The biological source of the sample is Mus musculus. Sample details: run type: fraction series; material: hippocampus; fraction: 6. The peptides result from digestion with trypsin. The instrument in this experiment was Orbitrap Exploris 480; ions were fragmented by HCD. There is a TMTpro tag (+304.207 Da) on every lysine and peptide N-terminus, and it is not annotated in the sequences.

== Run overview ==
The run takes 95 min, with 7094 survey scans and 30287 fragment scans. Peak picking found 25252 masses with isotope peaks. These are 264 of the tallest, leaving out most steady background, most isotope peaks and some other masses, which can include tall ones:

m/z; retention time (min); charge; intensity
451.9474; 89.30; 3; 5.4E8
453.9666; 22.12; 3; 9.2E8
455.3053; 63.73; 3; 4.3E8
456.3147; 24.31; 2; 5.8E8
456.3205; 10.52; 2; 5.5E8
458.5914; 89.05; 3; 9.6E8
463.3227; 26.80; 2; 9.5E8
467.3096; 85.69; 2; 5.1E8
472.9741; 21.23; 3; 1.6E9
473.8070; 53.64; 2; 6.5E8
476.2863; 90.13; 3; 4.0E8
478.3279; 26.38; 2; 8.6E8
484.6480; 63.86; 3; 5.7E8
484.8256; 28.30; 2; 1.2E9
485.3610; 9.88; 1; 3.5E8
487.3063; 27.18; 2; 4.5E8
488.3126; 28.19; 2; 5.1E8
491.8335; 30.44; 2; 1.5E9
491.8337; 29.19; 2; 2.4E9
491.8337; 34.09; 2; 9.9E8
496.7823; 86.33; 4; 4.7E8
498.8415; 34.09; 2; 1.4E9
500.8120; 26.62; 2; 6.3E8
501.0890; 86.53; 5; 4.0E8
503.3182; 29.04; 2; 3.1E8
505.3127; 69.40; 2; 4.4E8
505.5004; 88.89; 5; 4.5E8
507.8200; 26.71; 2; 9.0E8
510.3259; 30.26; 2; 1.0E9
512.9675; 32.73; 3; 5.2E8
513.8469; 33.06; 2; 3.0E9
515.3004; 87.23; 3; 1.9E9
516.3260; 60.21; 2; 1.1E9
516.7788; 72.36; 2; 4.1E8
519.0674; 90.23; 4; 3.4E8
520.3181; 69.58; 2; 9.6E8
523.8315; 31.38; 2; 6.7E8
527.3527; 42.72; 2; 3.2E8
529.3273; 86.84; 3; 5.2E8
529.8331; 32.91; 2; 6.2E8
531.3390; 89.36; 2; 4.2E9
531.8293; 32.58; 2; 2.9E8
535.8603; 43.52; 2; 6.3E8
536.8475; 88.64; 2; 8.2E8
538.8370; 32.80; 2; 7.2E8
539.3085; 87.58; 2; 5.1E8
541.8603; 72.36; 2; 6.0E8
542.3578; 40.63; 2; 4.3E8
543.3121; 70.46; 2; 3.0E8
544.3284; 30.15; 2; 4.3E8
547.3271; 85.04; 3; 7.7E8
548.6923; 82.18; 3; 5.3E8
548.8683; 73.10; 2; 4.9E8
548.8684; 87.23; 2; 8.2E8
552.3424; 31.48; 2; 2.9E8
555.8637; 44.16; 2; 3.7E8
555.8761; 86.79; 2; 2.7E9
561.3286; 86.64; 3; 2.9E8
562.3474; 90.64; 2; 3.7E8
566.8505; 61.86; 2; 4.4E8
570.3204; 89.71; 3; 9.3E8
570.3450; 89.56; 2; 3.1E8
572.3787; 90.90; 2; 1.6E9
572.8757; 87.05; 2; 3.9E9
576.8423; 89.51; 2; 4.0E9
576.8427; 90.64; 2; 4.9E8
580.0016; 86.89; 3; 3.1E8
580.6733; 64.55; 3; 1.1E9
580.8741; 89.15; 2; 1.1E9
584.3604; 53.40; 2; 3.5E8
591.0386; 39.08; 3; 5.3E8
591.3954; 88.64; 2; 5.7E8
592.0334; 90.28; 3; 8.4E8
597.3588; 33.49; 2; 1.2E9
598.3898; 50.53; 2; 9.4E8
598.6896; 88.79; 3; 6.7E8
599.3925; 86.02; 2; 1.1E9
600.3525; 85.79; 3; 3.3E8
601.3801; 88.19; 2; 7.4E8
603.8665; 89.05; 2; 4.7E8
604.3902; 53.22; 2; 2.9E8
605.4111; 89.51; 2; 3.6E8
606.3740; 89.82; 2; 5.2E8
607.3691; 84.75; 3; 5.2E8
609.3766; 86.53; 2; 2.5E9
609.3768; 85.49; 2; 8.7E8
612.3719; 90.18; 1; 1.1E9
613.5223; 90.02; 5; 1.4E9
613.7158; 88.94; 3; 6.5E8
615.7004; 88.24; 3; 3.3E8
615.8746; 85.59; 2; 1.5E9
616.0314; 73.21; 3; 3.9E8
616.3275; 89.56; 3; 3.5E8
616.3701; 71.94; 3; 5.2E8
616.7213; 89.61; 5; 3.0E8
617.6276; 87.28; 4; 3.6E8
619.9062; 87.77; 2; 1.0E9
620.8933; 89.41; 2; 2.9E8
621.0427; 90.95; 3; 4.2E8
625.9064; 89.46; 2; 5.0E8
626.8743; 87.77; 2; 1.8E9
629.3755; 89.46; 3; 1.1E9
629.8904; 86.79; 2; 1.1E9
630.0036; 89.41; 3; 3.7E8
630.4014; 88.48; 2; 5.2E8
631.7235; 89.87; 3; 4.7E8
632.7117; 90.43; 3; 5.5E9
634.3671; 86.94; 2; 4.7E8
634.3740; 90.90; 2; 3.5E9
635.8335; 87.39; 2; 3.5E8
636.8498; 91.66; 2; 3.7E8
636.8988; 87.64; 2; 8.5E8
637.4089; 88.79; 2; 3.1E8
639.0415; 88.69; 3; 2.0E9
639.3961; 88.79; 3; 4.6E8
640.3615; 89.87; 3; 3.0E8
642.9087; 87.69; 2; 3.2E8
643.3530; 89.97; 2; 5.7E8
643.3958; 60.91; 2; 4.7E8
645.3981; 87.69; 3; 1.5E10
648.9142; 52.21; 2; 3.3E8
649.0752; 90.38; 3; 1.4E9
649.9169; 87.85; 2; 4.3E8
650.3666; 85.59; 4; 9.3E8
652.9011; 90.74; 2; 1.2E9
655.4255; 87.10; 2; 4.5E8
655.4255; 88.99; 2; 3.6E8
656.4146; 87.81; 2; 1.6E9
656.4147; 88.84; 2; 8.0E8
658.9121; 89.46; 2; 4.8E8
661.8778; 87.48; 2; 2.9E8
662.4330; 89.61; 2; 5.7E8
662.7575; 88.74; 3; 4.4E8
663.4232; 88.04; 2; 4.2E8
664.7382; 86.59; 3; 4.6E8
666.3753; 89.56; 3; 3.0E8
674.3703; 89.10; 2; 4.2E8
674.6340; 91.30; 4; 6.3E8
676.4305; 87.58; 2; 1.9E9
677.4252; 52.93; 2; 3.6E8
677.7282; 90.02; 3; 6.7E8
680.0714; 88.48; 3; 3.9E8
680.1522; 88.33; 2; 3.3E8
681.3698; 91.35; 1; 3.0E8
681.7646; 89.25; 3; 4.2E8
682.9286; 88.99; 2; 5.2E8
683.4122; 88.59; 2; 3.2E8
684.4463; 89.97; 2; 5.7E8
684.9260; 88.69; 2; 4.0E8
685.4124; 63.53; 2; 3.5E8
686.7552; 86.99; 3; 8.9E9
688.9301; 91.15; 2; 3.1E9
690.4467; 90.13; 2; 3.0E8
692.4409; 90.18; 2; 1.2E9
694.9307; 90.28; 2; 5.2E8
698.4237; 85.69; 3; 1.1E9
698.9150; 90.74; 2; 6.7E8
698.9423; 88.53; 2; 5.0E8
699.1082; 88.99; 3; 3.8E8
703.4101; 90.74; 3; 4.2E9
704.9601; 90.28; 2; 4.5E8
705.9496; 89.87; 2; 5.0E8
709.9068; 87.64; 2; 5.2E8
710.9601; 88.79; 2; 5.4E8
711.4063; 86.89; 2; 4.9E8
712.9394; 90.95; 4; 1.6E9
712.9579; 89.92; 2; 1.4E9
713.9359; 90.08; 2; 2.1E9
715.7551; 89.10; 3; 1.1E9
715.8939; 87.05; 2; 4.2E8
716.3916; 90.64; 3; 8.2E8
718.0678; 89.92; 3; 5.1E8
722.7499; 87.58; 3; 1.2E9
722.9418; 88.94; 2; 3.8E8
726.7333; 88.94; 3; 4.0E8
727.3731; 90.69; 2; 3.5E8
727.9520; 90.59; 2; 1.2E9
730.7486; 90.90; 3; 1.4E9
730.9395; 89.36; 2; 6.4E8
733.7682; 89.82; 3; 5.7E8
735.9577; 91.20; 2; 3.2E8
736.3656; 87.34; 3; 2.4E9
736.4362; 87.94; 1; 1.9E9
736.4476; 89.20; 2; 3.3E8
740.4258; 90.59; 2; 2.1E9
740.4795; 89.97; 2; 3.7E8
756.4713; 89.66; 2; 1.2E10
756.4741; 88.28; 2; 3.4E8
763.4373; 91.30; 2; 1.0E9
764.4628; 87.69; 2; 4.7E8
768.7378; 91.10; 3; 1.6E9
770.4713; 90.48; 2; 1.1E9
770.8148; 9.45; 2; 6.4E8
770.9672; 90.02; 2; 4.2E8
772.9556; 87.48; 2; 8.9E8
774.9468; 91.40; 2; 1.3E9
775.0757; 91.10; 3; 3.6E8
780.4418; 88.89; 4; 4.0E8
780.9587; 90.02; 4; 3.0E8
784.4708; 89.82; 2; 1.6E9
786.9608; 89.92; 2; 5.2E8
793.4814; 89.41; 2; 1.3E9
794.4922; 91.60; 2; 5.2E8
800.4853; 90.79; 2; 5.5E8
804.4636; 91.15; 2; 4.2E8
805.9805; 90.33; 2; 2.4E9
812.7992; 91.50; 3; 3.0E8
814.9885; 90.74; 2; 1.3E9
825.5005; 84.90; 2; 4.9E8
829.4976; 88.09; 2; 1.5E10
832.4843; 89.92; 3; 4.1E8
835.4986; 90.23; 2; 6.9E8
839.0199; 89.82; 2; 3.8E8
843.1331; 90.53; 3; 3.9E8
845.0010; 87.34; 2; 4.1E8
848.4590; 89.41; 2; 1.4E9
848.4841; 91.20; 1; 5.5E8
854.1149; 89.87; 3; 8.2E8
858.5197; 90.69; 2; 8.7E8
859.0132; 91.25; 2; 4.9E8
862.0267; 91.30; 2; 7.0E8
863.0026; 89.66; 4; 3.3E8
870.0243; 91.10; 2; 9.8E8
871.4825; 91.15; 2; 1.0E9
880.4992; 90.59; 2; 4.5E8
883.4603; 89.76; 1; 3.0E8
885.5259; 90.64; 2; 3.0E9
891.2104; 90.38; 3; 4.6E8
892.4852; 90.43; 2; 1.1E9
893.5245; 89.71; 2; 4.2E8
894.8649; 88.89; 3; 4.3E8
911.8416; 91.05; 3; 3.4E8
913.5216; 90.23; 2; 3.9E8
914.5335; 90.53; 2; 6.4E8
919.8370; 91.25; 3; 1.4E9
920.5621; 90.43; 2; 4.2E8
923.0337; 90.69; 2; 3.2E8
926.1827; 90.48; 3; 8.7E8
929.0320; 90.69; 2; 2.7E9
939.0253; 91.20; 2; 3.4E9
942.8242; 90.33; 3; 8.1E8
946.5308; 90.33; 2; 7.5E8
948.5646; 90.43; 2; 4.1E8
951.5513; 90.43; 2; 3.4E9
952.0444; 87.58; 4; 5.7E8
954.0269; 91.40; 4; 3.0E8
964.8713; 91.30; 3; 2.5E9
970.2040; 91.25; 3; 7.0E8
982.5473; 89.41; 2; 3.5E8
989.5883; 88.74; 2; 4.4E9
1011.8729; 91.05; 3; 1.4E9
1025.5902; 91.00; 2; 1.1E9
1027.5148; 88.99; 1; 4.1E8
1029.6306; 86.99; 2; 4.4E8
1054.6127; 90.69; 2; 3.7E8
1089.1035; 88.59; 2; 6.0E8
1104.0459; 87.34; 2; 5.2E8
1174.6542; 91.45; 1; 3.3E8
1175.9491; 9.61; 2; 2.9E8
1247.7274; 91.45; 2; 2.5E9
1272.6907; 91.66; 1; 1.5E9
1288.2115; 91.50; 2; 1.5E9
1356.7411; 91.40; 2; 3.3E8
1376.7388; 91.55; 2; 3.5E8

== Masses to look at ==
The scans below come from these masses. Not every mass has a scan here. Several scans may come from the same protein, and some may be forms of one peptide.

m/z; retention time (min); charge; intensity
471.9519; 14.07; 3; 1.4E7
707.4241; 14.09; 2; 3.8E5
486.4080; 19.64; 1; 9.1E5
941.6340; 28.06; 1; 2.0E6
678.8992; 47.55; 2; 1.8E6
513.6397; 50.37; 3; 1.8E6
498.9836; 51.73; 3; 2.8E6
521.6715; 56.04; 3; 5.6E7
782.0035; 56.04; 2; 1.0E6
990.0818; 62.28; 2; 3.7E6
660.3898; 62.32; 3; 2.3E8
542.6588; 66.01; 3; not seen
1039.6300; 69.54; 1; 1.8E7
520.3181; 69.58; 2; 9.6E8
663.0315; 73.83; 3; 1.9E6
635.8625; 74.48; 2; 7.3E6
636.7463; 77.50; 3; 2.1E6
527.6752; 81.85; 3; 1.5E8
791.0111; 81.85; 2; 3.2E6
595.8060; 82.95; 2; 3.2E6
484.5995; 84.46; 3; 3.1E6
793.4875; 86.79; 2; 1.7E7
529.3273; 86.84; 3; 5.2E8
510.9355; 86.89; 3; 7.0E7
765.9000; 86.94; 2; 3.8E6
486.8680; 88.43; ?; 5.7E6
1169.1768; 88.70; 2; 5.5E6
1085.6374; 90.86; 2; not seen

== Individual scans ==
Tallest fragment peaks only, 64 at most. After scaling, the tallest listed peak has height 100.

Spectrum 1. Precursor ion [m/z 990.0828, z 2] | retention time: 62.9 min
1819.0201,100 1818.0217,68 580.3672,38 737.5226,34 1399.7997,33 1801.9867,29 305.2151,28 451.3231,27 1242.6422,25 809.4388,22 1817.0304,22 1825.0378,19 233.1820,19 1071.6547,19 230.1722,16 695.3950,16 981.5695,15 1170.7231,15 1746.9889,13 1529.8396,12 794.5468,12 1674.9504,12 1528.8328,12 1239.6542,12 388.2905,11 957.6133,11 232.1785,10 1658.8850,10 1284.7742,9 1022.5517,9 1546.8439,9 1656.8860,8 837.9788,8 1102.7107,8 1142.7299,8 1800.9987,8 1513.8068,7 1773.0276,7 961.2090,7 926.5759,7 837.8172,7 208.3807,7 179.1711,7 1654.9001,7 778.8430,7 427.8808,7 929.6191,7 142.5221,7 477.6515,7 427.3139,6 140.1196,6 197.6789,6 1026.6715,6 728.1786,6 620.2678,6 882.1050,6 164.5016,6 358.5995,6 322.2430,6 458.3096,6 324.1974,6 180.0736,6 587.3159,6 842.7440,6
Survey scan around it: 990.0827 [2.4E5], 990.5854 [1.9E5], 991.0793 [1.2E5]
Assignments:
451.3231,y1 +K
580.3672,y2 +E
695.3950,y3 +D
809.4388,y4 +N
1022.5517,y6 +NV
1242.6422,y8 +GY
737.5226,b1 +K
794.5468,b2 +G
957.6133,b3 +Y
1071.6547,b4 +N
1170.7231,b5 +V
1284.7742,b6 +N
1399.7997,b7 +D
1528.8328,b8 +E
929.6191,a3
1142.7299,a5
981.5695,precursor-NH3^2
305.2151,tag ion
1529.8396,b8 isotope
Sequence: KGYNVNDEK
Assignment confidence: almost certain, 99%
Other possibilities: none in contention
Protein: Brain acid soluble protein 1 (Basp1, Q91XV3)

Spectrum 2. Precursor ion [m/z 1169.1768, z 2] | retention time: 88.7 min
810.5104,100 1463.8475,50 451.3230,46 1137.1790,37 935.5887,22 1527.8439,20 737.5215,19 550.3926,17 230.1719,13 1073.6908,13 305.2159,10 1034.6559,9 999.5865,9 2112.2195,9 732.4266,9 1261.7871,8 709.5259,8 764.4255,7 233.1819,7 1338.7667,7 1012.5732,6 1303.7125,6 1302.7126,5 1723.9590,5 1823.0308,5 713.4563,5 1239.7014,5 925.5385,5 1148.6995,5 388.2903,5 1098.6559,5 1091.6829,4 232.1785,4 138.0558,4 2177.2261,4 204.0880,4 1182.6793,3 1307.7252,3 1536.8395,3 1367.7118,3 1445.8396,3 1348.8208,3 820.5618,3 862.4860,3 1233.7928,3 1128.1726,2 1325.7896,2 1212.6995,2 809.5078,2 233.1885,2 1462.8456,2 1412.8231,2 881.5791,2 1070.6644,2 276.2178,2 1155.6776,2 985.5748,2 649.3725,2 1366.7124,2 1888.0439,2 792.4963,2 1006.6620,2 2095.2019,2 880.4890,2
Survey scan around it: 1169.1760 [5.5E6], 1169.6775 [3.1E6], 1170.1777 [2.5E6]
Assignments:
451.3230,y1 +K
550.3926,y2 +V
713.4563,y3 +Y
810.5104,y4 +P
925.5385,y5 +D
1012.5732,y6 +S
1182.6793,y8 +GL
1239.7014,y9 +G
1338.7667,y10 +V
737.5215,b1 +K
999.5865,b3 +M(ox)D
1098.6559,b4 +V
1155.6776,b5 +G
1212.6995,b6 +G
1325.7896,b7 +L
1412.8231,b8 +S
1527.8439,b9 +D
764.4255,b9^2
792.4963,y4-H2O
1536.8395,y12-CH4SO
820.5618,b2-CH4SO
935.5887,b3-CH4SO
1034.6559,b4-CH4SO
1091.6829,b5-CH4SO
1148.6995,b6-CH4SO
1261.7871,b7-CH4SO
1348.8208,b8-CH4SO
1463.8475,b9-CH4SO
1723.9590,b11-CH4SO
1823.0308,b12-CH4SO
709.5259,a1
1070.6644,a4
1137.1790,precursor-CH4SO^2
305.2159,tag ion
Sequence: KM(ox)DVGGLSDPYVK
Assignment confidence: almost certain, 99%
Other possibilities: none in contention
Protein: Synaptotagmin-1 (Syt1, P46096) (or a close relative)

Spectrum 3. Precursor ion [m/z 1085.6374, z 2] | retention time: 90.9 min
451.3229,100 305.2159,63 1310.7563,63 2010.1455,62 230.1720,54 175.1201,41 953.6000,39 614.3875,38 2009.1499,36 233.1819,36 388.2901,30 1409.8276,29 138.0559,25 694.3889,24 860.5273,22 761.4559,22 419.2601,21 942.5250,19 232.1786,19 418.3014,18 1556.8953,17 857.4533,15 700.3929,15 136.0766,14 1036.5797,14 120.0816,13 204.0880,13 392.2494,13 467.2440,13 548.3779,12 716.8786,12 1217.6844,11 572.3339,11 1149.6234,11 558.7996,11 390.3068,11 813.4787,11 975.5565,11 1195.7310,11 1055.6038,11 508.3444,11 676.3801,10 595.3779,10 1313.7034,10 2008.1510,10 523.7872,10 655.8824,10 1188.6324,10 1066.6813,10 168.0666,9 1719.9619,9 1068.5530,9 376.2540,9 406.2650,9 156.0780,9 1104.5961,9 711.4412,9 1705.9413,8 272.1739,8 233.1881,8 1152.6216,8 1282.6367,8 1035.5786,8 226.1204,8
Assignments:
451.3229,y1 +K
614.3875,y2 +Y
761.4559,y3 +F
860.5273,y4 +V
975.5565,y5 +D
1104.5961,y6 +E
1217.6844,y7 +I
406.2650,b1 +T
953.6000,b3 +KD
1066.6813,b4 +I
1195.7310,b5 +E
1310.7563,b6 +D
655.8824,b6^2
1409.8276,b7 +V
1556.8953,b8 +F
1719.9619,b9 +Y
120.0816,imm. F
136.0766,imm. Y
305.2159,tag ion
Sequence: TKDIEDVFYK
Assignment confidence: almost certain, 99%
Other possibilities: none in contention
Protein: Serine/arginine-rich splicing factor 1 (Srsf1, Q6PDM2)

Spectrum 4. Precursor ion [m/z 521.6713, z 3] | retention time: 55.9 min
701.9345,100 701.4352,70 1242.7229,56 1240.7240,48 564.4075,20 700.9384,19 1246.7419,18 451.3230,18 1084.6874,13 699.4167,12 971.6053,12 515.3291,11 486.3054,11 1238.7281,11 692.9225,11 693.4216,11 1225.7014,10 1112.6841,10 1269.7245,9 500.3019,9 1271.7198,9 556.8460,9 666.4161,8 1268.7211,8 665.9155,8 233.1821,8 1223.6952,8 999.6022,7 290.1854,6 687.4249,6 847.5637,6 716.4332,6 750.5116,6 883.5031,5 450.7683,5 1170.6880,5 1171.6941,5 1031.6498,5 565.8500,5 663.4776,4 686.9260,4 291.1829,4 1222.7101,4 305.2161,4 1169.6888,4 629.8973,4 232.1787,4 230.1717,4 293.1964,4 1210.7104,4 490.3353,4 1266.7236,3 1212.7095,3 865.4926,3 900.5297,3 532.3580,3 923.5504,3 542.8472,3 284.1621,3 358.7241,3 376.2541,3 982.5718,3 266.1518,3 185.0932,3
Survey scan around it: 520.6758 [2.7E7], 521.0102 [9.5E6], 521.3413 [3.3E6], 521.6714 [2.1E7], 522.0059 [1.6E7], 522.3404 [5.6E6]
Assignments:
451.3230,y1 +K
564.4075,y2 +I
663.4776,y3 +V
750.5116,y4 +S
847.5637,y5 +P
1031.6498,y7 +PS
376.2541,b1 +A
532.3580,b2 +R
358.7241,b4^2 +PS
900.5297,b6 +PS
450.7683,b6^2
999.6022,b7 +V
500.3019,b7^2
1112.6841,b8 +I
556.8460,b8^2
515.3291,b2-NH3
699.4167,b4-NH3
883.5031,b6-NH3
982.5718,b7-NH3
971.6053,a7
1084.6874,a8
266.1518,int. PSV-H2O
284.1621,int. PSV
305.2161,tag ion
Sequence: ARPSPSVIK
Assignment confidence: almost certain, 99%
Other possibilities: none in contention
Protein: Heterochromatin protein 1-binding protein 3 (Hp1bp3, Q3TEA8)

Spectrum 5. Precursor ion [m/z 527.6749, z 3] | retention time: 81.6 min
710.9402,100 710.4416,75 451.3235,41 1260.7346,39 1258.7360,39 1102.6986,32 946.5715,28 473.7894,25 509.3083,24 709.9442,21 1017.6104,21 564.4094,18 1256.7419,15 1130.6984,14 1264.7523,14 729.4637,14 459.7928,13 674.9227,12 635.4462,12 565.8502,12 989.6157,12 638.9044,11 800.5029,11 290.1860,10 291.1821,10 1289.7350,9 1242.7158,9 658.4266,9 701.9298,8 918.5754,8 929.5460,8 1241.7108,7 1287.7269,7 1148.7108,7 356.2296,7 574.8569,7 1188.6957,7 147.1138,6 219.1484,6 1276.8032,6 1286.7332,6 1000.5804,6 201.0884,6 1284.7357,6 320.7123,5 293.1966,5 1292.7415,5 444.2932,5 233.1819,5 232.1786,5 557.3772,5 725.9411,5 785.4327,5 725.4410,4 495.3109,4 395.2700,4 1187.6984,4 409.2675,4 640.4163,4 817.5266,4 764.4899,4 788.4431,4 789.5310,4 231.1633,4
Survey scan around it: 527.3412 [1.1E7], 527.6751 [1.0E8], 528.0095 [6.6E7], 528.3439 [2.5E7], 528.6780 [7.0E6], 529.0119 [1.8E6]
Assignments:
451.3235,y1 +K
564.4094,y2 +L
635.4462,y3 +A
764.4899,y4 +E
231.1633,b1^2 +R
817.5266,b5
409.2675,b5^2
946.5715,b6 +E
473.7894,b6^2
1017.6104,b7 +A
509.3083,b7^2
1130.6984,b8 +L
565.8502,b8^2
557.3772,b2-NH3
658.4266,b3-NH3
729.4637,b4-NH3
800.5029,b5-NH3
929.5460,b6-NH3
1000.5804,b7-NH3
789.5310,a5
918.5754,a6
989.6157,a7
1102.6986,a8
Sequence: RITAAEALK
Assignment confidence: almost certain, 99%
Other possibilities: none in contention
Protein: Calcium/calmodulin-dependent protein kinase type II subunit alpha (Camk2a, P11798)

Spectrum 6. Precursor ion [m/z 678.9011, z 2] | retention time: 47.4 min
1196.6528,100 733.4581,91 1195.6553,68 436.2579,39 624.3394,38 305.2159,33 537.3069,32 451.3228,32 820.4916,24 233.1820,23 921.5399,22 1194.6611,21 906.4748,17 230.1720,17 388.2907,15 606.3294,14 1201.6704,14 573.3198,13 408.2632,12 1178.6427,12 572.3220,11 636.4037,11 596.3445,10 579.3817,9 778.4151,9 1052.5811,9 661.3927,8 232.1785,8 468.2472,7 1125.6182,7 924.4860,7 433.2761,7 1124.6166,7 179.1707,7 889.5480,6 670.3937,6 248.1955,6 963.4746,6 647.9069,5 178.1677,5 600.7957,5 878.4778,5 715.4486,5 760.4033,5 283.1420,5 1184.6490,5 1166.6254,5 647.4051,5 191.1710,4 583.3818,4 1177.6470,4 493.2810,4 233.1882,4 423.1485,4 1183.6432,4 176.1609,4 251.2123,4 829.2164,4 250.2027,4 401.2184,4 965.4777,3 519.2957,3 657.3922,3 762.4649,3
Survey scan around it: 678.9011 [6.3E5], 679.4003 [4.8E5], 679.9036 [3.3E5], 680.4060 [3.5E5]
Assignments:
451.3228,y1 +K
579.3817,y2 +Q
636.4037,y3 +G
733.4581,y4 +P
820.4916,y5 +S
921.5399,y6 +T
436.2579,b1 +M
537.3069,b2 +T
624.3394,b3 +S
778.4151,b5 +PG
906.4748,b6 +Q
715.4486,y4-H2O
519.2957,b2-H2O
606.3294,b3-H2O
760.4033,b5-H2O
408.2632,a1
596.3445,a3
878.4778,a6
283.1420,int. PGQ
305.2159,tag ion
Sequence: MTSPGQK
Assignment confidence: almost certain, 99%
Other possibilities: none in contention
Protein: WD repeat-containing protein 43 (Wdr43, Q6ZQL4)

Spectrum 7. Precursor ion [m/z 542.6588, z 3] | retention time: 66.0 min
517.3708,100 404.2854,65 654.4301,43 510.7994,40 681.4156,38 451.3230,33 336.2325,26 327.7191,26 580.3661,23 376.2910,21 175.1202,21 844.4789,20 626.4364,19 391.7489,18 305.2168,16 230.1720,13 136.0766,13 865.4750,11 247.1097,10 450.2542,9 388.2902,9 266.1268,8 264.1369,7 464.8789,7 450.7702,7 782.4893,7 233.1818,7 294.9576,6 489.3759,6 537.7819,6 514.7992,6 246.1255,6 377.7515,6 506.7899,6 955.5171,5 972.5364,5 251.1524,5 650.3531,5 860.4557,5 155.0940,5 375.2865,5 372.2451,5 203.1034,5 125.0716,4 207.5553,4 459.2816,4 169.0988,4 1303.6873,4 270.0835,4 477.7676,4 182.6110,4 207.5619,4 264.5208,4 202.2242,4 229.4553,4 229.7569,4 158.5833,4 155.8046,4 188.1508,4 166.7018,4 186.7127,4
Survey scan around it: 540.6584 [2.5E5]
Assignments:
451.3230,y1 +K
580.3661,y2 +E
681.4156,y3 +T
844.4789,y4 +Y
972.5364,y5 +Q
404.2854,b1 +V
517.3708,b2 +I
654.4301,b3 +H
327.7191,b3^2
782.4893,b4 +Q
391.7489,b4^2
955.5171,y5-NH3
477.7676,y5-H2O^2
514.7992,b6-H2O^2
376.2910,a1
489.3759,a2
626.4364,a3
251.1524,int. IH
266.1268,int. HQ
136.0766,imm. Y
305.2168,tag ion
Sequence: VIHQYTEK
Assignment confidence: almost certain, 99%
Other possibilities: none in contention
Protein: Cytochrome P450 4X1 (Cyp4x1, Q6A152)

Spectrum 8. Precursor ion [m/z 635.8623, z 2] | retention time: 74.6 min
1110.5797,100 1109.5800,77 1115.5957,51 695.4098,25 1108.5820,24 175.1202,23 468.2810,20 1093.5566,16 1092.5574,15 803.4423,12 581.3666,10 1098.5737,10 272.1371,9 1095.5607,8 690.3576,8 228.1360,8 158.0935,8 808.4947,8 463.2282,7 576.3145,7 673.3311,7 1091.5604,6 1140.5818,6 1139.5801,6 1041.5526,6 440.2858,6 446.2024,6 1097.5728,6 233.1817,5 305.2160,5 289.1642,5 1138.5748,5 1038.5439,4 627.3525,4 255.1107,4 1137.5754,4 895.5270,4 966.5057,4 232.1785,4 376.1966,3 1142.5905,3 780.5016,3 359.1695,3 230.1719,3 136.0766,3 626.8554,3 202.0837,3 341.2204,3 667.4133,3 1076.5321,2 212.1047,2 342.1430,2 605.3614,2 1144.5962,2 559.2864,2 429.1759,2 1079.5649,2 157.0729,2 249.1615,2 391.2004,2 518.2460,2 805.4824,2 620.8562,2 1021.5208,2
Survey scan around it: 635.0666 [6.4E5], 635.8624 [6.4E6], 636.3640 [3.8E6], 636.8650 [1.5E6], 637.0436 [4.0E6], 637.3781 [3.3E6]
Assignments:
175.1202,y1 +R
289.1642,y2 +N
376.1966,y3 +S
463.2282,y4 +S
576.3145,y5 +L
690.3576,y6 +N
803.4423,y7 +I
468.2810,b1 +Y
581.3666,b2 +I
695.4098,b3 +N
808.4947,b4 +L
895.5270,b5 +S
158.0935,y1-NH3
272.1371,y2-NH3
359.1695,y3-NH3
446.2024,y4-NH3
559.2864,y5-NH3
673.3311,y6-NH3
440.2858,a1
667.4133,a3
780.5016,a4
626.8554,precursor-H2O^2
627.3525,precursor-NH3^2
341.2204,int. INL
136.0766,imm. Y
305.2160,tag ion
Sequence: YINLSSNR
Assignment confidence: almost certain, 99%
Other possibilities: none in contention
Protein: NT-3 growth factor receptor (Ntrk3, Q6VNS1)

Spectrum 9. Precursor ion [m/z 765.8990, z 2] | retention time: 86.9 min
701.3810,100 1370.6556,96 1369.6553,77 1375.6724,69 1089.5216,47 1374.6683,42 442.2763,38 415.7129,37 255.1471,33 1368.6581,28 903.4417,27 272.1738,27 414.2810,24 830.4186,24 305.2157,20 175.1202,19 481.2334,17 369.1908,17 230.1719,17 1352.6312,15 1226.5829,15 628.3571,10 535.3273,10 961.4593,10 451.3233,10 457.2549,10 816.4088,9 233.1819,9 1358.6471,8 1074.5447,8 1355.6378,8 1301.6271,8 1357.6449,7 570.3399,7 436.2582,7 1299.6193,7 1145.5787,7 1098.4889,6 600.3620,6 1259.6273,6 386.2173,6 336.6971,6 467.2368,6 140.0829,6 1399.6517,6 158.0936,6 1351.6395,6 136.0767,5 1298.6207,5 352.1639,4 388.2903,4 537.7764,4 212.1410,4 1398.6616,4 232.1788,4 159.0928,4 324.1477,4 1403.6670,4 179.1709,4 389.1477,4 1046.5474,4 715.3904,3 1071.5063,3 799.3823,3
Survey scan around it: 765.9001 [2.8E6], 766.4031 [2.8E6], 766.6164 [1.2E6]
Assignments:
175.1202,y1 +R
272.1738,y2 +P
386.2173,y3 +N
457.2549,y4 +A
570.3399,y5 +L
701.3810,y6 +M
816.4088,y7 +D
903.4417,y8 +S
1089.5216,y9 +W
442.2763,b1 +H
628.3571,b2 +W
715.3904,b3 +S
830.4186,b4 +D
961.4593,b5 +M
481.2334,b5^2
1074.5447,b6 +L
537.7764,b6^2
1145.5787,b7 +A
1259.6273,b8 +N
158.0936,y1-NH3
255.1471,y2-NH3
369.1908,y3-NH3
799.3823,y7-NH3
1071.5063,y9-H2O
414.2810,a1
600.3620,a2
1046.5474,a6
389.1477,int. WSD
159.0928,imm. W
305.2157,tag ion
Sequence: HWSDMLANPR
Assignment confidence: almost certain, 99%
Other possibilities: none in contention
Protein: Synaptotagmin-1 (Syt1, P46096) (or a close relative)

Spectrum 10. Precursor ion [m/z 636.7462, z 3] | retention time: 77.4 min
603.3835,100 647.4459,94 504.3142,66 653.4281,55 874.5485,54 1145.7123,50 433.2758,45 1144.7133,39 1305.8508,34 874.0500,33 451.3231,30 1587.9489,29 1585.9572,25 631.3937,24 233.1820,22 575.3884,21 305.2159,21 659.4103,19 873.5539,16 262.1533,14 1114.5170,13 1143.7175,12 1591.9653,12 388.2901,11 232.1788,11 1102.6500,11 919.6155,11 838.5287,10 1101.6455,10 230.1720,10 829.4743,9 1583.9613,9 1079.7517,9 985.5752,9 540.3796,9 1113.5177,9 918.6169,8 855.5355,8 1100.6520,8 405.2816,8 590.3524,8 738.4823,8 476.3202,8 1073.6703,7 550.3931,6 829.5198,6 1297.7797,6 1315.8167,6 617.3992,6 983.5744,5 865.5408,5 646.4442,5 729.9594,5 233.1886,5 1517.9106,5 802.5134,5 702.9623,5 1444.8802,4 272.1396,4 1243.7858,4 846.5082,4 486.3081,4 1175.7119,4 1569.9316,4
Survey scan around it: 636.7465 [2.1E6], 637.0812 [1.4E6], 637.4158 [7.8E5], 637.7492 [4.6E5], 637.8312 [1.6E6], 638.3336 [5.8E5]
Assignments:
451.3231,y1 +K
550.3931,y2 +V
647.4459,y3 +P
1079.7517,y4 +K
540.3796,y4^2
1305.8508,y6 +PE
653.4281,y6^2
702.9623,y7^2 +V
738.4823,y8^2 +A
433.2758,b1 +Q
504.3142,b2 +A
603.3835,b3 +V
829.4743,b5 +PE
631.3937,b6^2 +K
486.3081,b2-H2O
1243.7858,b6-H2O
405.2816,a1
476.3202,a2
575.3884,a3
659.4103,int. PEK
855.5355,int. PEKPV
305.2159,tag ion
Sequence: QAVPEKPVK
Assignment confidence: almost certain, 99%
Other possibilities: none in contention
Protein: Activated RNA polymerase II transcriptional coactivator p15 (Sub1, P11031)

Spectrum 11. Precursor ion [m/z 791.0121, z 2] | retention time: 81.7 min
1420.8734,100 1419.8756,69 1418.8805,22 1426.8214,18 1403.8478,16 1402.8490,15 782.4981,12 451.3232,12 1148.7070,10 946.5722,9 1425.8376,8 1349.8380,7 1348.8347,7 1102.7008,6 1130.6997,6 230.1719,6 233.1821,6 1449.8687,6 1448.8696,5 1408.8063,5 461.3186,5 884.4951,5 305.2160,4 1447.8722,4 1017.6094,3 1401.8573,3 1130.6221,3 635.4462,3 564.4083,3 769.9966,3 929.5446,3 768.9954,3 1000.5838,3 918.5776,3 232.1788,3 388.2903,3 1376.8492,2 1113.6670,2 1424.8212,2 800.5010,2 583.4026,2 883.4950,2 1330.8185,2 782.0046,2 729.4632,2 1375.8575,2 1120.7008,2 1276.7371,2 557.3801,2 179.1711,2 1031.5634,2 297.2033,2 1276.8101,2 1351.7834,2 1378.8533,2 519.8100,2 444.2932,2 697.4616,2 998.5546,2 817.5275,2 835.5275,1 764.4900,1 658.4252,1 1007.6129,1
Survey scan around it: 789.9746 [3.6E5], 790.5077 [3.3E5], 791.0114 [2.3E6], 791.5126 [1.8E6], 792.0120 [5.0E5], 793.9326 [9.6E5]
The same neutral mass as scan 5, at another charge and at about the same time. Shared peaks include scan 5's b5, b6, b7, b8, y1, y2, y3 and y4.
Assignments:
451.3232,y1 +K
564.4083,y2 +L
635.4462,y3 +A
764.4900,y4 +E
835.5275,y5 +A
1007.6129,y7 +TA
1120.7008,y8 +I
461.3186,b1 +R
817.5275,b5
946.5722,b6 +E
1017.6094,b7 +A
1130.6997,b8 +L
557.3801,b2-NH3
658.4252,b3-NH3
729.4632,b4-NH3
800.5010,b5-NH3
929.5446,b6-NH3
1000.5838,b7-NH3
1113.6670,b8-NH3
918.5776,a6
1102.7008,a8
782.0046,precursor-H2O^2
782.4981,precursor-NH3^2
305.2160,tag ion
Sequence: RITAAEALK
Assignment confidence: almost certain, 99%
Other possibilities: none in contention
Protein: Calcium/calmodulin-dependent protein kinase type II subunit alpha (Camk2a, P11798)

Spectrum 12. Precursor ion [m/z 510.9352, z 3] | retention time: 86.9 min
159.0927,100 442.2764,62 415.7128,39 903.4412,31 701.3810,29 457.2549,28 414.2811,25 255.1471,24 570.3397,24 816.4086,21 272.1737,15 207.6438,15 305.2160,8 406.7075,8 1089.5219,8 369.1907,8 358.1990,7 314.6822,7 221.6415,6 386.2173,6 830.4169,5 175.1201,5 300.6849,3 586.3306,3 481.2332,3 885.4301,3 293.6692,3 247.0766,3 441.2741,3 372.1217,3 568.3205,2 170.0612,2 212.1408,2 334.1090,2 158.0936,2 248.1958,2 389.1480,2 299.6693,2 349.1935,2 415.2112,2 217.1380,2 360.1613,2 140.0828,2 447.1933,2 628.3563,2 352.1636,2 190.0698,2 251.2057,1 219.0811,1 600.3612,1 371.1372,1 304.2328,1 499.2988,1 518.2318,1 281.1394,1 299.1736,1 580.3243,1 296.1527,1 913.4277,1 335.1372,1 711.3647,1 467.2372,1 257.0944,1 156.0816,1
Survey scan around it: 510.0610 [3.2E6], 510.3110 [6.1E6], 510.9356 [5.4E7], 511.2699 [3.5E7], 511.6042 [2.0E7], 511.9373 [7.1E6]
Same neutral mass as scan 9, in a different charge state and at about the same time. The peaks in common include that scan's y2, y3, y4, y5, y6, y7, y8 and y9.
Assignments:
175.1201,y1 +R
272.1737,y2 +P
386.2173,y3 +N
457.2549,y4 +A
570.3397,y5 +L
701.3810,y6 +M
816.4086,y7 +D
903.4412,y8 +S
1089.5219,y9 +W
442.2764,b1 +H
221.6415,b1^2
628.3563,b2 +W
314.6822,b2^2
358.1990,b3^2 +S
830.4169,b4 +D
415.7128,b4^2
481.2332,b5^2 +M
158.0936,y1-NH3
255.1471,y2-NH3
369.1907,y3-NH3
885.4301,y8-H2O
349.1935,b3-H2O^2
406.7075,b4-H2O^2
414.2811,a1
600.3612,a2
219.0811,int. DM-CO
247.0766,int. DM
299.1736,int. LAN
334.1090,int. SDM
360.1613,int. DML
371.1372,int. WSD-H2O
389.1480,int. WSD
447.1933,int. SDML
159.0927,imm. W
305.2160,tag ion
Sequence: HWSDMLANPR
Assignment confidence: almost certain, 99%
Other possibilities: none in contention
Protein: Synaptotagmin-1 (Syt1, P46096) (or a close relative)

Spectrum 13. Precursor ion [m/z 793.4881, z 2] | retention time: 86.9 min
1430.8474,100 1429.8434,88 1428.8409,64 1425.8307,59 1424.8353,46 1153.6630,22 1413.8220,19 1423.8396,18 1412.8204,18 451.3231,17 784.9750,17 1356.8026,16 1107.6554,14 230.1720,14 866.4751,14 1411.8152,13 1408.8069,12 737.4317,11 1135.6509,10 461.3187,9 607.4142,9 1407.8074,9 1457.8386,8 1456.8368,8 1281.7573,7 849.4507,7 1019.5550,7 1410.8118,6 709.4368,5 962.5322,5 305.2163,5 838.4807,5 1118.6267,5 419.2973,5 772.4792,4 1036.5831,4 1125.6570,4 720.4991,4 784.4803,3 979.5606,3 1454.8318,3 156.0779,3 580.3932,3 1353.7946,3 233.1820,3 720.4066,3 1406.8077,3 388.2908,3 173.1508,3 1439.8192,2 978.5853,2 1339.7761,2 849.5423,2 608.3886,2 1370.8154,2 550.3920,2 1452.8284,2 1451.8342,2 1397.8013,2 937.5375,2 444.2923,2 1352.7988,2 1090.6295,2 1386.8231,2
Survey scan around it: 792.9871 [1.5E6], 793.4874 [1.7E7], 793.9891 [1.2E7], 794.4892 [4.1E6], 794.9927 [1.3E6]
Assignments:
451.3231,y1 +K
550.3920,y2 +V
607.4142,y3 +G
720.4991,y4 +L
849.5423,y5 +E
978.5853,y6 +E
1125.6570,y7 +F
461.3187,b1 +R
608.3886,b2 +F
737.4317,b3 +E
866.4751,b4 +E
979.5606,b5 +L
1036.5831,b6 +G
1135.6509,b7 +V
720.4066,b3-NH3
849.4507,b4-NH3
962.5322,b5-NH3
1019.5550,b6-NH3
1118.6267,b7-NH3
580.3932,a2
709.4368,a3
838.4807,a4
1107.6554,a7
784.4803,precursor-H2O^2
784.9750,precursor-NH3^2
305.2163,tag ion
Sequence: RFEELGVK
Assignment confidence: almost certain, 99%
Other possibilities: none in contention
Protein: Lactoylglutathione lyase (Glo1, Q9CPU0)

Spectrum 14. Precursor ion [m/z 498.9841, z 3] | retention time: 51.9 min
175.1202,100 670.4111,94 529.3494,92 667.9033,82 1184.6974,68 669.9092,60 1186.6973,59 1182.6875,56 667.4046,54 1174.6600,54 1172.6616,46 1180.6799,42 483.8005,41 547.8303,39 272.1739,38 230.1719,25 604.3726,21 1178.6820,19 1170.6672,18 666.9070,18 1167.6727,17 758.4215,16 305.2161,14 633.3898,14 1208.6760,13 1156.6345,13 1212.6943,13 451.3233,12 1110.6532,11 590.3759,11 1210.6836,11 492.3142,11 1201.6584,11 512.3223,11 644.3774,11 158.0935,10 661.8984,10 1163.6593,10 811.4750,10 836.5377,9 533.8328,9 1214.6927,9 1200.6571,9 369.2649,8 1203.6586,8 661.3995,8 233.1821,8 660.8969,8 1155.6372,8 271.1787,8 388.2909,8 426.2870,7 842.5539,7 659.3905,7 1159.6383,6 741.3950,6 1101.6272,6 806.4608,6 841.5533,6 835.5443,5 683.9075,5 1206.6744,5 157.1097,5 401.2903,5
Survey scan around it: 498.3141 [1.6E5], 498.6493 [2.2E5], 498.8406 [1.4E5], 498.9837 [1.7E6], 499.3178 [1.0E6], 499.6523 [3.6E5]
Assignments:
175.1202,y1 +R
401.2903,y3 +LL
529.3494,y4 +Q
644.3774,y5 +D
758.4215,y6 +N
369.2649,b1^2 +K
426.2870,b2^2 +N
483.8005,b3^2 +D
547.8303,b4^2 +Q
604.3726,b5^2 +L
157.1097,y1-H2O
158.0935,y1-NH3
271.1787,y2-NH3
512.3223,y4-NH3
741.3950,y6-NH3
305.2161,tag ion
Sequence: KNDQLLR
Assignment confidence: almost certain, 99%
Other possibilities: none in contention
Protein: Inositol polyphosphate 5-phosphatase K (Inpp5k, Q8C5L6)

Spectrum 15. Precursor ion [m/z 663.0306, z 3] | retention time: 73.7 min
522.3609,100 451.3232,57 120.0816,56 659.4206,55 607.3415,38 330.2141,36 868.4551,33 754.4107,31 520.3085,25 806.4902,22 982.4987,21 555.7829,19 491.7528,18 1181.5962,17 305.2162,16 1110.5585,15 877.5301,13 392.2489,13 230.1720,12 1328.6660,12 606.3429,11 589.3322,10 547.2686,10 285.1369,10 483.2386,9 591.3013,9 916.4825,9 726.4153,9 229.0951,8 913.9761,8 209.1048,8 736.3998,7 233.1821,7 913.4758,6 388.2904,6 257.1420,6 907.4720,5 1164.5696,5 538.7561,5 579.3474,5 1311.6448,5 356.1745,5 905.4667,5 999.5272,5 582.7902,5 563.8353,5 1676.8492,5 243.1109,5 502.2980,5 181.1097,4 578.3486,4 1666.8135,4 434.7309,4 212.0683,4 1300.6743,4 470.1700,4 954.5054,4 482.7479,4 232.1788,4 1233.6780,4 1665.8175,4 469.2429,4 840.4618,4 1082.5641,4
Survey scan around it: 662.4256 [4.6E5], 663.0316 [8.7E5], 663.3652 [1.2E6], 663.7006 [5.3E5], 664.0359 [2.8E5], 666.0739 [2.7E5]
Assignments:
451.3232,y1 +K
522.3609,y2 +A
659.4206,y3 +H
330.2141,y3^2
806.4902,y4 +F
877.5301,y5 +A
1233.6780,y8 +NNQ
392.2489,b1 +S
520.3085,b2 +Q
607.3415,b3 +S
754.4107,b4 +F
868.4551,b5 +N
982.4987,b6 +N
1110.5585,b7 +Q
1181.5962,b8 +A
1328.6660,b9 +F
502.2980,b2-H2O
589.3322,b3-H2O
736.3998,b4-H2O
1164.5696,b8-NH3
1311.6448,b9-NH3
579.3474,a3
726.4153,a4
840.4618,a5
954.5054,a6
1082.5641,a7
1300.6743,a9
181.1097,int. HA-CO
209.1048,int. HA
229.0951,int. NN
243.1109,int. NQ
257.1420,int. FH-CO
285.1369,int. FH
356.1745,int. AFH
120.0816,imm. F
305.2162,tag ion
Sequence: SQSFNNQAFHAK
Assignment confidence: almost certain, 99%
Other possibilities: none in contention
Protein: Serine/threonine-protein phosphatase 4 regulatory subunit 4 (Ppp4r4, Q8C0Y0)

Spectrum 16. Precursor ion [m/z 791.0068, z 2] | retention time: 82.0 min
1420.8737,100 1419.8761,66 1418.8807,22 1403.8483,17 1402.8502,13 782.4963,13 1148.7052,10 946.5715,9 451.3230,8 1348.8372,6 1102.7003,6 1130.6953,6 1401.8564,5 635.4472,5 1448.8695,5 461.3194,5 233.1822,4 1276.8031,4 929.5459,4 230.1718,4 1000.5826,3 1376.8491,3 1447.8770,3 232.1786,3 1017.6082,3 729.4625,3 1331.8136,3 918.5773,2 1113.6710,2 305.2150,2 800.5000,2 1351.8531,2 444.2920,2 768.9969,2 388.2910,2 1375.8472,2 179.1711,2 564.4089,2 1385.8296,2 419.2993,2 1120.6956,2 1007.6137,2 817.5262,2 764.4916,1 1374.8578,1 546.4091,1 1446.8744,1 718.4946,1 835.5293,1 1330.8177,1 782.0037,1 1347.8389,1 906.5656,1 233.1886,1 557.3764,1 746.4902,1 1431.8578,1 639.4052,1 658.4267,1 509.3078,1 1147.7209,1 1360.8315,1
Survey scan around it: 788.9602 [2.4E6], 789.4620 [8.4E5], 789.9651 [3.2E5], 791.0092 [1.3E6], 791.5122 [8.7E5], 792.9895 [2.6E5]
The same neutral mass as scan 5, in a different charge state and at about the same time. The peaks in common include scan 5's b6, b7, b7^2, b8, y1, y2, y3 and y4.
Assignments:
451.3230,y1 +K
564.4089,y2 +L
635.4472,y3 +A
764.4916,y4 +E
835.5293,y5 +A
906.5656,y6 +A
1007.6137,y7 +T
1120.6956,y8 +I
461.3194,b1 +R
746.4902,b4 +ITA
817.5262,b5 +A
946.5715,b6 +E
1017.6082,b7 +A
509.3078,b7^2
1130.6953,b8 +L
557.3764,b2-NH3
658.4267,b3-NH3
729.4625,b4-NH3
800.5000,b5-NH3
929.5459,b6-NH3
1000.5826,b7-NH3
1113.6710,b8-NH3
546.4091,a2
718.4946,a4
918.5773,a6
1102.7003,a8
782.0037,precursor-H2O^2
782.4963,precursor-NH3^2
305.2150,tag ion
Sequence: RITAAEALK
Assignment confidence: almost certain, 99%
Other possibilities: none in contention
Protein: Calcium/calmodulin-dependent protein kinase type II subunit alpha (Camk2a, P11798)

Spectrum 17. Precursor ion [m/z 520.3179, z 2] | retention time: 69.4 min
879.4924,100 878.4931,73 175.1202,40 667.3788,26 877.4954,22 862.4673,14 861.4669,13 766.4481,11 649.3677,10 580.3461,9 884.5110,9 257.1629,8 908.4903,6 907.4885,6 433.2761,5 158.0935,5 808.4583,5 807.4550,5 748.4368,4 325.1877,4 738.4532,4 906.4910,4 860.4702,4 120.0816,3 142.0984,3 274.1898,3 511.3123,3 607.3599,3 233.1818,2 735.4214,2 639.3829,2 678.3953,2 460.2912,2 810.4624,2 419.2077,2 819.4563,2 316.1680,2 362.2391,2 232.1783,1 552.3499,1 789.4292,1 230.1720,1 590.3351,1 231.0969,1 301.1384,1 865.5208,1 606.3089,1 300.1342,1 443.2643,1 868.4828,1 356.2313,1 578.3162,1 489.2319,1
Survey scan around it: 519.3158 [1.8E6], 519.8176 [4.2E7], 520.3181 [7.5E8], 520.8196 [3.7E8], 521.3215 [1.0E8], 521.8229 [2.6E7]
Assignments:
175.1202,y1 +R
274.1898,y2 +V
460.2912,y4 +SV
607.3599,y5 +F
678.3953,y6 +A
362.2391,b1 +G
433.2761,b2 +A
580.3461,b3 +F
667.3788,b4 +S
766.4481,b5 +V
865.5208,b6 +V
158.0935,y1-NH3
257.1629,y2-NH3
356.2313,y3-NH3
443.2643,y4-NH3
590.3351,y5-NH3
649.3677,b4-H2O
748.4368,b5-H2O
552.3499,a3
639.3829,a4
738.4532,a5
511.3123,precursor-H2O^2
120.0816,imm. F
Sequence: GAFSVVR
Assignment confidence: almost certain, 99%
Other possibilities: none in contention
Protein: Calcium/calmodulin-dependent protein kinase type II subunit alpha (Camk2a, P11798) (or a close relative)

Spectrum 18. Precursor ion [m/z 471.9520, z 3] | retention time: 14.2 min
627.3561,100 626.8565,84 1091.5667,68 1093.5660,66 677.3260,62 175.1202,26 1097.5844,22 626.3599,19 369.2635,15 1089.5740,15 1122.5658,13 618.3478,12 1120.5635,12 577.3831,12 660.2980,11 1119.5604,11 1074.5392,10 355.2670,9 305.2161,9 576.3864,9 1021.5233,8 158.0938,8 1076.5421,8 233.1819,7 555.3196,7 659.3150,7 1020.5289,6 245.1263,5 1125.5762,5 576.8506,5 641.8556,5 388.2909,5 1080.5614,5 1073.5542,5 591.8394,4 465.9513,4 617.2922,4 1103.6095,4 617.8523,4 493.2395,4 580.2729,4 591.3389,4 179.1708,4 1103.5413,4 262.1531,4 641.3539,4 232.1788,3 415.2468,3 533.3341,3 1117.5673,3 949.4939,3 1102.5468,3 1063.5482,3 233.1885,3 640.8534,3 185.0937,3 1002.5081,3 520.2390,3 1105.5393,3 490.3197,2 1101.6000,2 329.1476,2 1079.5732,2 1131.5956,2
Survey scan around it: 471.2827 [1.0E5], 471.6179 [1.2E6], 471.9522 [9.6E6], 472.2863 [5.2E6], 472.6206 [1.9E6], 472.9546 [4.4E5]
Assignments:
175.1202,y1 +R
262.1531,y2 +S
493.2395,y5 +GSS
580.2729,y6 +S
677.3260,y7 +P
369.2635,b1^2 +K
533.3341,b5^2
576.8506,b6^2 +S
158.0938,y1-NH3
245.1263,y2-NH3
659.3150,y7-H2O
660.2980,y7-NH3
465.9513,precursor-H2O^3
329.1476,int. PSGS
305.2161,tag ion
Sequence: KPSGSSSR
Assignment confidence: almost certain, 99%
Other possibilities: none in contention
Protein: Heterochromatin protein 1-binding protein 3 (Hp1bp3, Q3TEA8)

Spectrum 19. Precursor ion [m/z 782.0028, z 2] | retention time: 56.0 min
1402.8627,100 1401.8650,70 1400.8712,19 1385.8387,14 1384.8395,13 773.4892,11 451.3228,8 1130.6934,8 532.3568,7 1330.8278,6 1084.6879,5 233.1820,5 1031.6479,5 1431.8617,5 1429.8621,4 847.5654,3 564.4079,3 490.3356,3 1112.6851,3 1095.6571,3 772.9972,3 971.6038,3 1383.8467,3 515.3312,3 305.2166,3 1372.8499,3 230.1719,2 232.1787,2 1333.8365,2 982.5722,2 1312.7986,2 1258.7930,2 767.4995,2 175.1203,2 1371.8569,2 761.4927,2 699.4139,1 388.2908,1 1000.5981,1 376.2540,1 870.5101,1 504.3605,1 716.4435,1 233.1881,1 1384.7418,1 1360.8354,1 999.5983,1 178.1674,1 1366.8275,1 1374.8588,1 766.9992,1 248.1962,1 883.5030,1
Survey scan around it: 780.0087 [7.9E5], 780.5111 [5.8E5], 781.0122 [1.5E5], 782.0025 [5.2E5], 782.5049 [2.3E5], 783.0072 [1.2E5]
Same neutral mass as scan 4, at another charge and at about the same time. The peaks in common include scan 4's b1, b2, b7, b8, y1, y2, y5 and y7.
Assignments:
451.3228,y1 +K
564.4079,y2 +I
847.5654,y5 +PSV
1031.6479,y7 +PS
376.2540,b1 +A
532.3568,b2 +R
716.4435,b4 +PS
999.5983,b7 +PSV
1112.6851,b8 +I
515.3312,b2-NH3
699.4139,b4-NH3
883.5030,b6-NH3
982.5722,b7-NH3
1095.6571,b8-NH3
504.3605,a2
971.6038,a7
1084.6879,a8
772.9972,precursor-H2O^2
773.4892,precursor-NH3^2
305.2166,tag ion
1000.5981,b7 isotope
Sequence: ARPSPSVIK
Assignment confidence: almost certain, 99%
Other possibilities: none in contention
Protein: Heterochromatin protein 1-binding protein 3 (Hp1bp3, Q3TEA8)

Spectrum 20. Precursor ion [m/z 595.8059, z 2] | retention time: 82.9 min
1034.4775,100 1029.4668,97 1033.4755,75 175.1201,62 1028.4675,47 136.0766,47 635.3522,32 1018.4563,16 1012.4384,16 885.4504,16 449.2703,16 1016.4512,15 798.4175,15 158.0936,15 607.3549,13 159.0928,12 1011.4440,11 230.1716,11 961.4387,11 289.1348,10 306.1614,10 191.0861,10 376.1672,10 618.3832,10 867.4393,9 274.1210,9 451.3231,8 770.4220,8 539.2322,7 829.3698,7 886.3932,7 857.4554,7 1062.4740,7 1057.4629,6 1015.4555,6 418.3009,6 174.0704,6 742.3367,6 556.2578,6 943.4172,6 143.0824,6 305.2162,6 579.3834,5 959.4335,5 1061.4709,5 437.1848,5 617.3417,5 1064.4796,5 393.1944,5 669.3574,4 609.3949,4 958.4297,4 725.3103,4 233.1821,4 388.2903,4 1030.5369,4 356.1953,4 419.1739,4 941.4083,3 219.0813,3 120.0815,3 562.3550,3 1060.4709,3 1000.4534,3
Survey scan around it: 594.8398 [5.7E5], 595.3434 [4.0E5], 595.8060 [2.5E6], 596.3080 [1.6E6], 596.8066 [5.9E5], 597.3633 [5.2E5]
Assignments:
175.1201,y1 +R
306.1614,y2 +M
393.1944,y3 +S
556.2578,y4 +Y
742.3367,y5 +W
829.3698,y6 +S
449.2703,b2 +GS
635.3522,b3 +W
798.4175,b4 +Y
885.4504,b5 +S
158.0936,y1-NH3
289.1348,y2-NH3
376.1672,y3-NH3
539.2322,y4-NH3
725.3103,y5-NH3
617.3417,b3-H2O
867.4393,b5-H2O
607.3549,a3
770.4220,a4
857.4554,a5
419.1739,int. SWY-H2O
437.1848,int. SWY
136.0766,imm. Y
159.0928,imm. W
305.2162,tag ion
Sequence: GSWYSMR
Assignment confidence: almost certain, 99%
Other possibilities: none in contention
Protein: Fibrinogen beta chain (Fgb, Q8K0E8)

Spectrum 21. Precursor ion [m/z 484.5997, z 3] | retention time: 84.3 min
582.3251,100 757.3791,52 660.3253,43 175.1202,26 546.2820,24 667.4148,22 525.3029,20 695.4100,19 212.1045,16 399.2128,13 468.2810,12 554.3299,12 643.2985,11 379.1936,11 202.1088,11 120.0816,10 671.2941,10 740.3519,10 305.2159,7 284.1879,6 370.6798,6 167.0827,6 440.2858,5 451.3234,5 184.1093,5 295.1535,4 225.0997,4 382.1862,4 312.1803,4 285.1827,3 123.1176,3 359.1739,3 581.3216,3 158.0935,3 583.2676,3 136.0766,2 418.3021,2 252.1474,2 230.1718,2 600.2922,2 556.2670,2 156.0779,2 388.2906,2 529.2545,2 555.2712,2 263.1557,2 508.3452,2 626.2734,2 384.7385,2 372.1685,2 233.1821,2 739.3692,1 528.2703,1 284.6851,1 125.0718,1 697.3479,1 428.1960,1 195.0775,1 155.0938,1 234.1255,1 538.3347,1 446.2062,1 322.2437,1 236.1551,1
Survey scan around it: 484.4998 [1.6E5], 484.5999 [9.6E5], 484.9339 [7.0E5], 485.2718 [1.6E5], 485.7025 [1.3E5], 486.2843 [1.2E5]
Assignments:
175.1202,y1 +R
312.1803,y2 +H
399.2128,y3 +S
546.2820,y4 +F
660.3253,y5 +N
757.3791,y6 +P
379.1936,y6^2
468.2810,b1 +Y
525.3029,b2 +G
582.3251,b3 +G
695.4100,b4 +I
158.0935,y1-NH3
295.1535,y2-NH3
382.1862,y3-NH3
528.2703,y4-H2O
529.2545,y4-NH3
643.2985,y5-NH3
739.3692,y6-H2O
740.3519,y6-NH3
370.6798,y6-NH3^2
440.2858,a1
554.3299,a3
667.4148,a4
184.1093,int. PN-CO
212.1045,int. PN
225.0997,int. SH
359.1739,int. PNF
372.1685,int. FSH
446.2062,int. PNFS
583.2676,int. PNFSH
120.0816,imm. F
136.0766,imm. Y
305.2159,tag ion
Sequence: YGGIPNFSHR
Assignment confidence: almost certain, 99%
Other possibilities: none in contention
Protein: Trimethylguanosine synthase (Tgs1, Q923W1)

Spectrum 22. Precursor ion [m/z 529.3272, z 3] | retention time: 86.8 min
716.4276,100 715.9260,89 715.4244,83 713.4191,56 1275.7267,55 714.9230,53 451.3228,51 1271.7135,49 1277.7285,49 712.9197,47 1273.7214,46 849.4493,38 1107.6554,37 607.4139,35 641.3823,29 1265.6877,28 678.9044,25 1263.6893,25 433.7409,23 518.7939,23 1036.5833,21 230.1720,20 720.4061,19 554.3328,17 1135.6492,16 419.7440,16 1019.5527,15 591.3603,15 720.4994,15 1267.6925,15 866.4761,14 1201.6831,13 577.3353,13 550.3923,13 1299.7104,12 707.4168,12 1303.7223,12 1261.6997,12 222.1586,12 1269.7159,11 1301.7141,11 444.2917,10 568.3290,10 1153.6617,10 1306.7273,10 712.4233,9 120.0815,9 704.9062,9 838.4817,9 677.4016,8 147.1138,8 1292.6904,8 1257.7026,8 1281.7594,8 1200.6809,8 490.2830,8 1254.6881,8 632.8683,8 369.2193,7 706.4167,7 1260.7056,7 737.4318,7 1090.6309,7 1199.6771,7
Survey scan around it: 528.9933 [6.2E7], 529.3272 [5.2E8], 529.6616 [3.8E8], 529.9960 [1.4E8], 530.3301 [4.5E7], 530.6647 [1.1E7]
The same neutral mass as scan 13, at another charge and at about the same time. Shared peaks include scan 13's b3, b4, b6, b7, y1, y2, y3 and y4.
Assignments:
451.3228,y1 +K
550.3923,y2 +V
607.4139,y3 +G
720.4994,y4 +L
737.4318,b3 +RFE
369.2193,b3^2
866.4761,b4 +E
433.7409,b4^2
490.2830,b5^2 +L
1036.5833,b6 +G
518.7939,b6^2
1135.6492,b7 +V
568.3290,b7^2
591.3603,b2-NH3
720.4061,b3-NH3
849.4493,b4-NH3
1019.5527,b6-NH3
838.4817,a4
1107.6554,a7
120.0815,imm. F
Sequence: RFEELGVK
Assignment confidence: almost certain, 99%
Other possibilities: none in contention
Protein: Lactoylglutathione lyase (Glo1, Q9CPU0)

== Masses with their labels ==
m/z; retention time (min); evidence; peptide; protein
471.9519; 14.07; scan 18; KPSGSSSR; Hp1bp3
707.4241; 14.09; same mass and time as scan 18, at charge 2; KPSGSSSR; Hp1bp3
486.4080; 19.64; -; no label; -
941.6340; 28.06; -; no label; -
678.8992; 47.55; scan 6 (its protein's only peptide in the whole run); MTSPGQK; Wdr43 (rests on one peptide)
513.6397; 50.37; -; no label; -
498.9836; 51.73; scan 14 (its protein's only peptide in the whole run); KNDQLLR; Inpp5k (rests on one peptide)
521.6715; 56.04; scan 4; ARPSPSVIK; Hp1bp3
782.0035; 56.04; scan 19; ARPSPSVIK; Hp1bp3
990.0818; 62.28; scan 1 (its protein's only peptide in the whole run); KGYNVNDEK; Basp1 (rests on one peptide)
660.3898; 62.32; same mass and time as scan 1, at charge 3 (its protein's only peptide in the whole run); KGYNVNDEK; Basp1 (rests on one peptide)
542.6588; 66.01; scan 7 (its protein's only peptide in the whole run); VIHQYTEK; Cyp4x1 (rests on one peptide)
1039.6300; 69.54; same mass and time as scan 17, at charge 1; GAFSVVR; Camk2a (or a close relative)
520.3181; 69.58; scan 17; GAFSVVR; Camk2a (or a close relative)
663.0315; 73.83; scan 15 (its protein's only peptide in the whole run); SQSFNNQAFHAK; Ppp4r4 (rests on one peptide)
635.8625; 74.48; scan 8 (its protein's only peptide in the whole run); YINLSSNR; Ntrk3 (rests on one peptide)
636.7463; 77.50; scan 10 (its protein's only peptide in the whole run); QAVPEKPVK; Sub1 (rests on one peptide)
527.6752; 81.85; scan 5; RITAAEALK; Camk2a
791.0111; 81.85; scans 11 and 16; RITAAEALK; Camk2a
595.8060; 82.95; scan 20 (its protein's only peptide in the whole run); GSWYSMR; Fgb (rests on one peptide)
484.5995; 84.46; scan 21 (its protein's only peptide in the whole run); YGGIPNFSHR; Tgs1 (rests on one peptide)
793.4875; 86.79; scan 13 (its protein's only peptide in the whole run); RFEELGVK; Glo1 (rests on one peptide)
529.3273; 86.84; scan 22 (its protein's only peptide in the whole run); RFEELGVK; Glo1 (rests on one peptide)
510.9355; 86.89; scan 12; HWSDMLANPR; Syt1 (or a close relative)
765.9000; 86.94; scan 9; HWSDMLANPR; Syt1 (or a close relative)
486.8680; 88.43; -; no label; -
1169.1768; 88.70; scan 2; KM(ox)DVGGLSDPYVK; Syt1 (or a close relative)
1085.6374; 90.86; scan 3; TKDIEDVFYK; Srsf1

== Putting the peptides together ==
- Scans 2, 9 and 12: 2 peptides of Synaptotagmin-1 (Syt1, P46096). These scans cover residues 301-313 and 389-398 of its 421 residues. Each could also come from a close relative.
- Scans 4, 18 and 19: 2 peptides of Heterochromatin protein 1-binding protein 3 (Hp1bp3, Q3TEA8). These scans cover residues 510-526 of its 554 residues.
- Scans 5, 11, 16 and 17: 2 peptides of Calcium/calmodulin-dependent protein kinase type II subunit alpha (Camk2a, P11798). These scans cover residues 22-28 and 259-267 of its 478 residues. 1 of the peptides could also come from a close relative.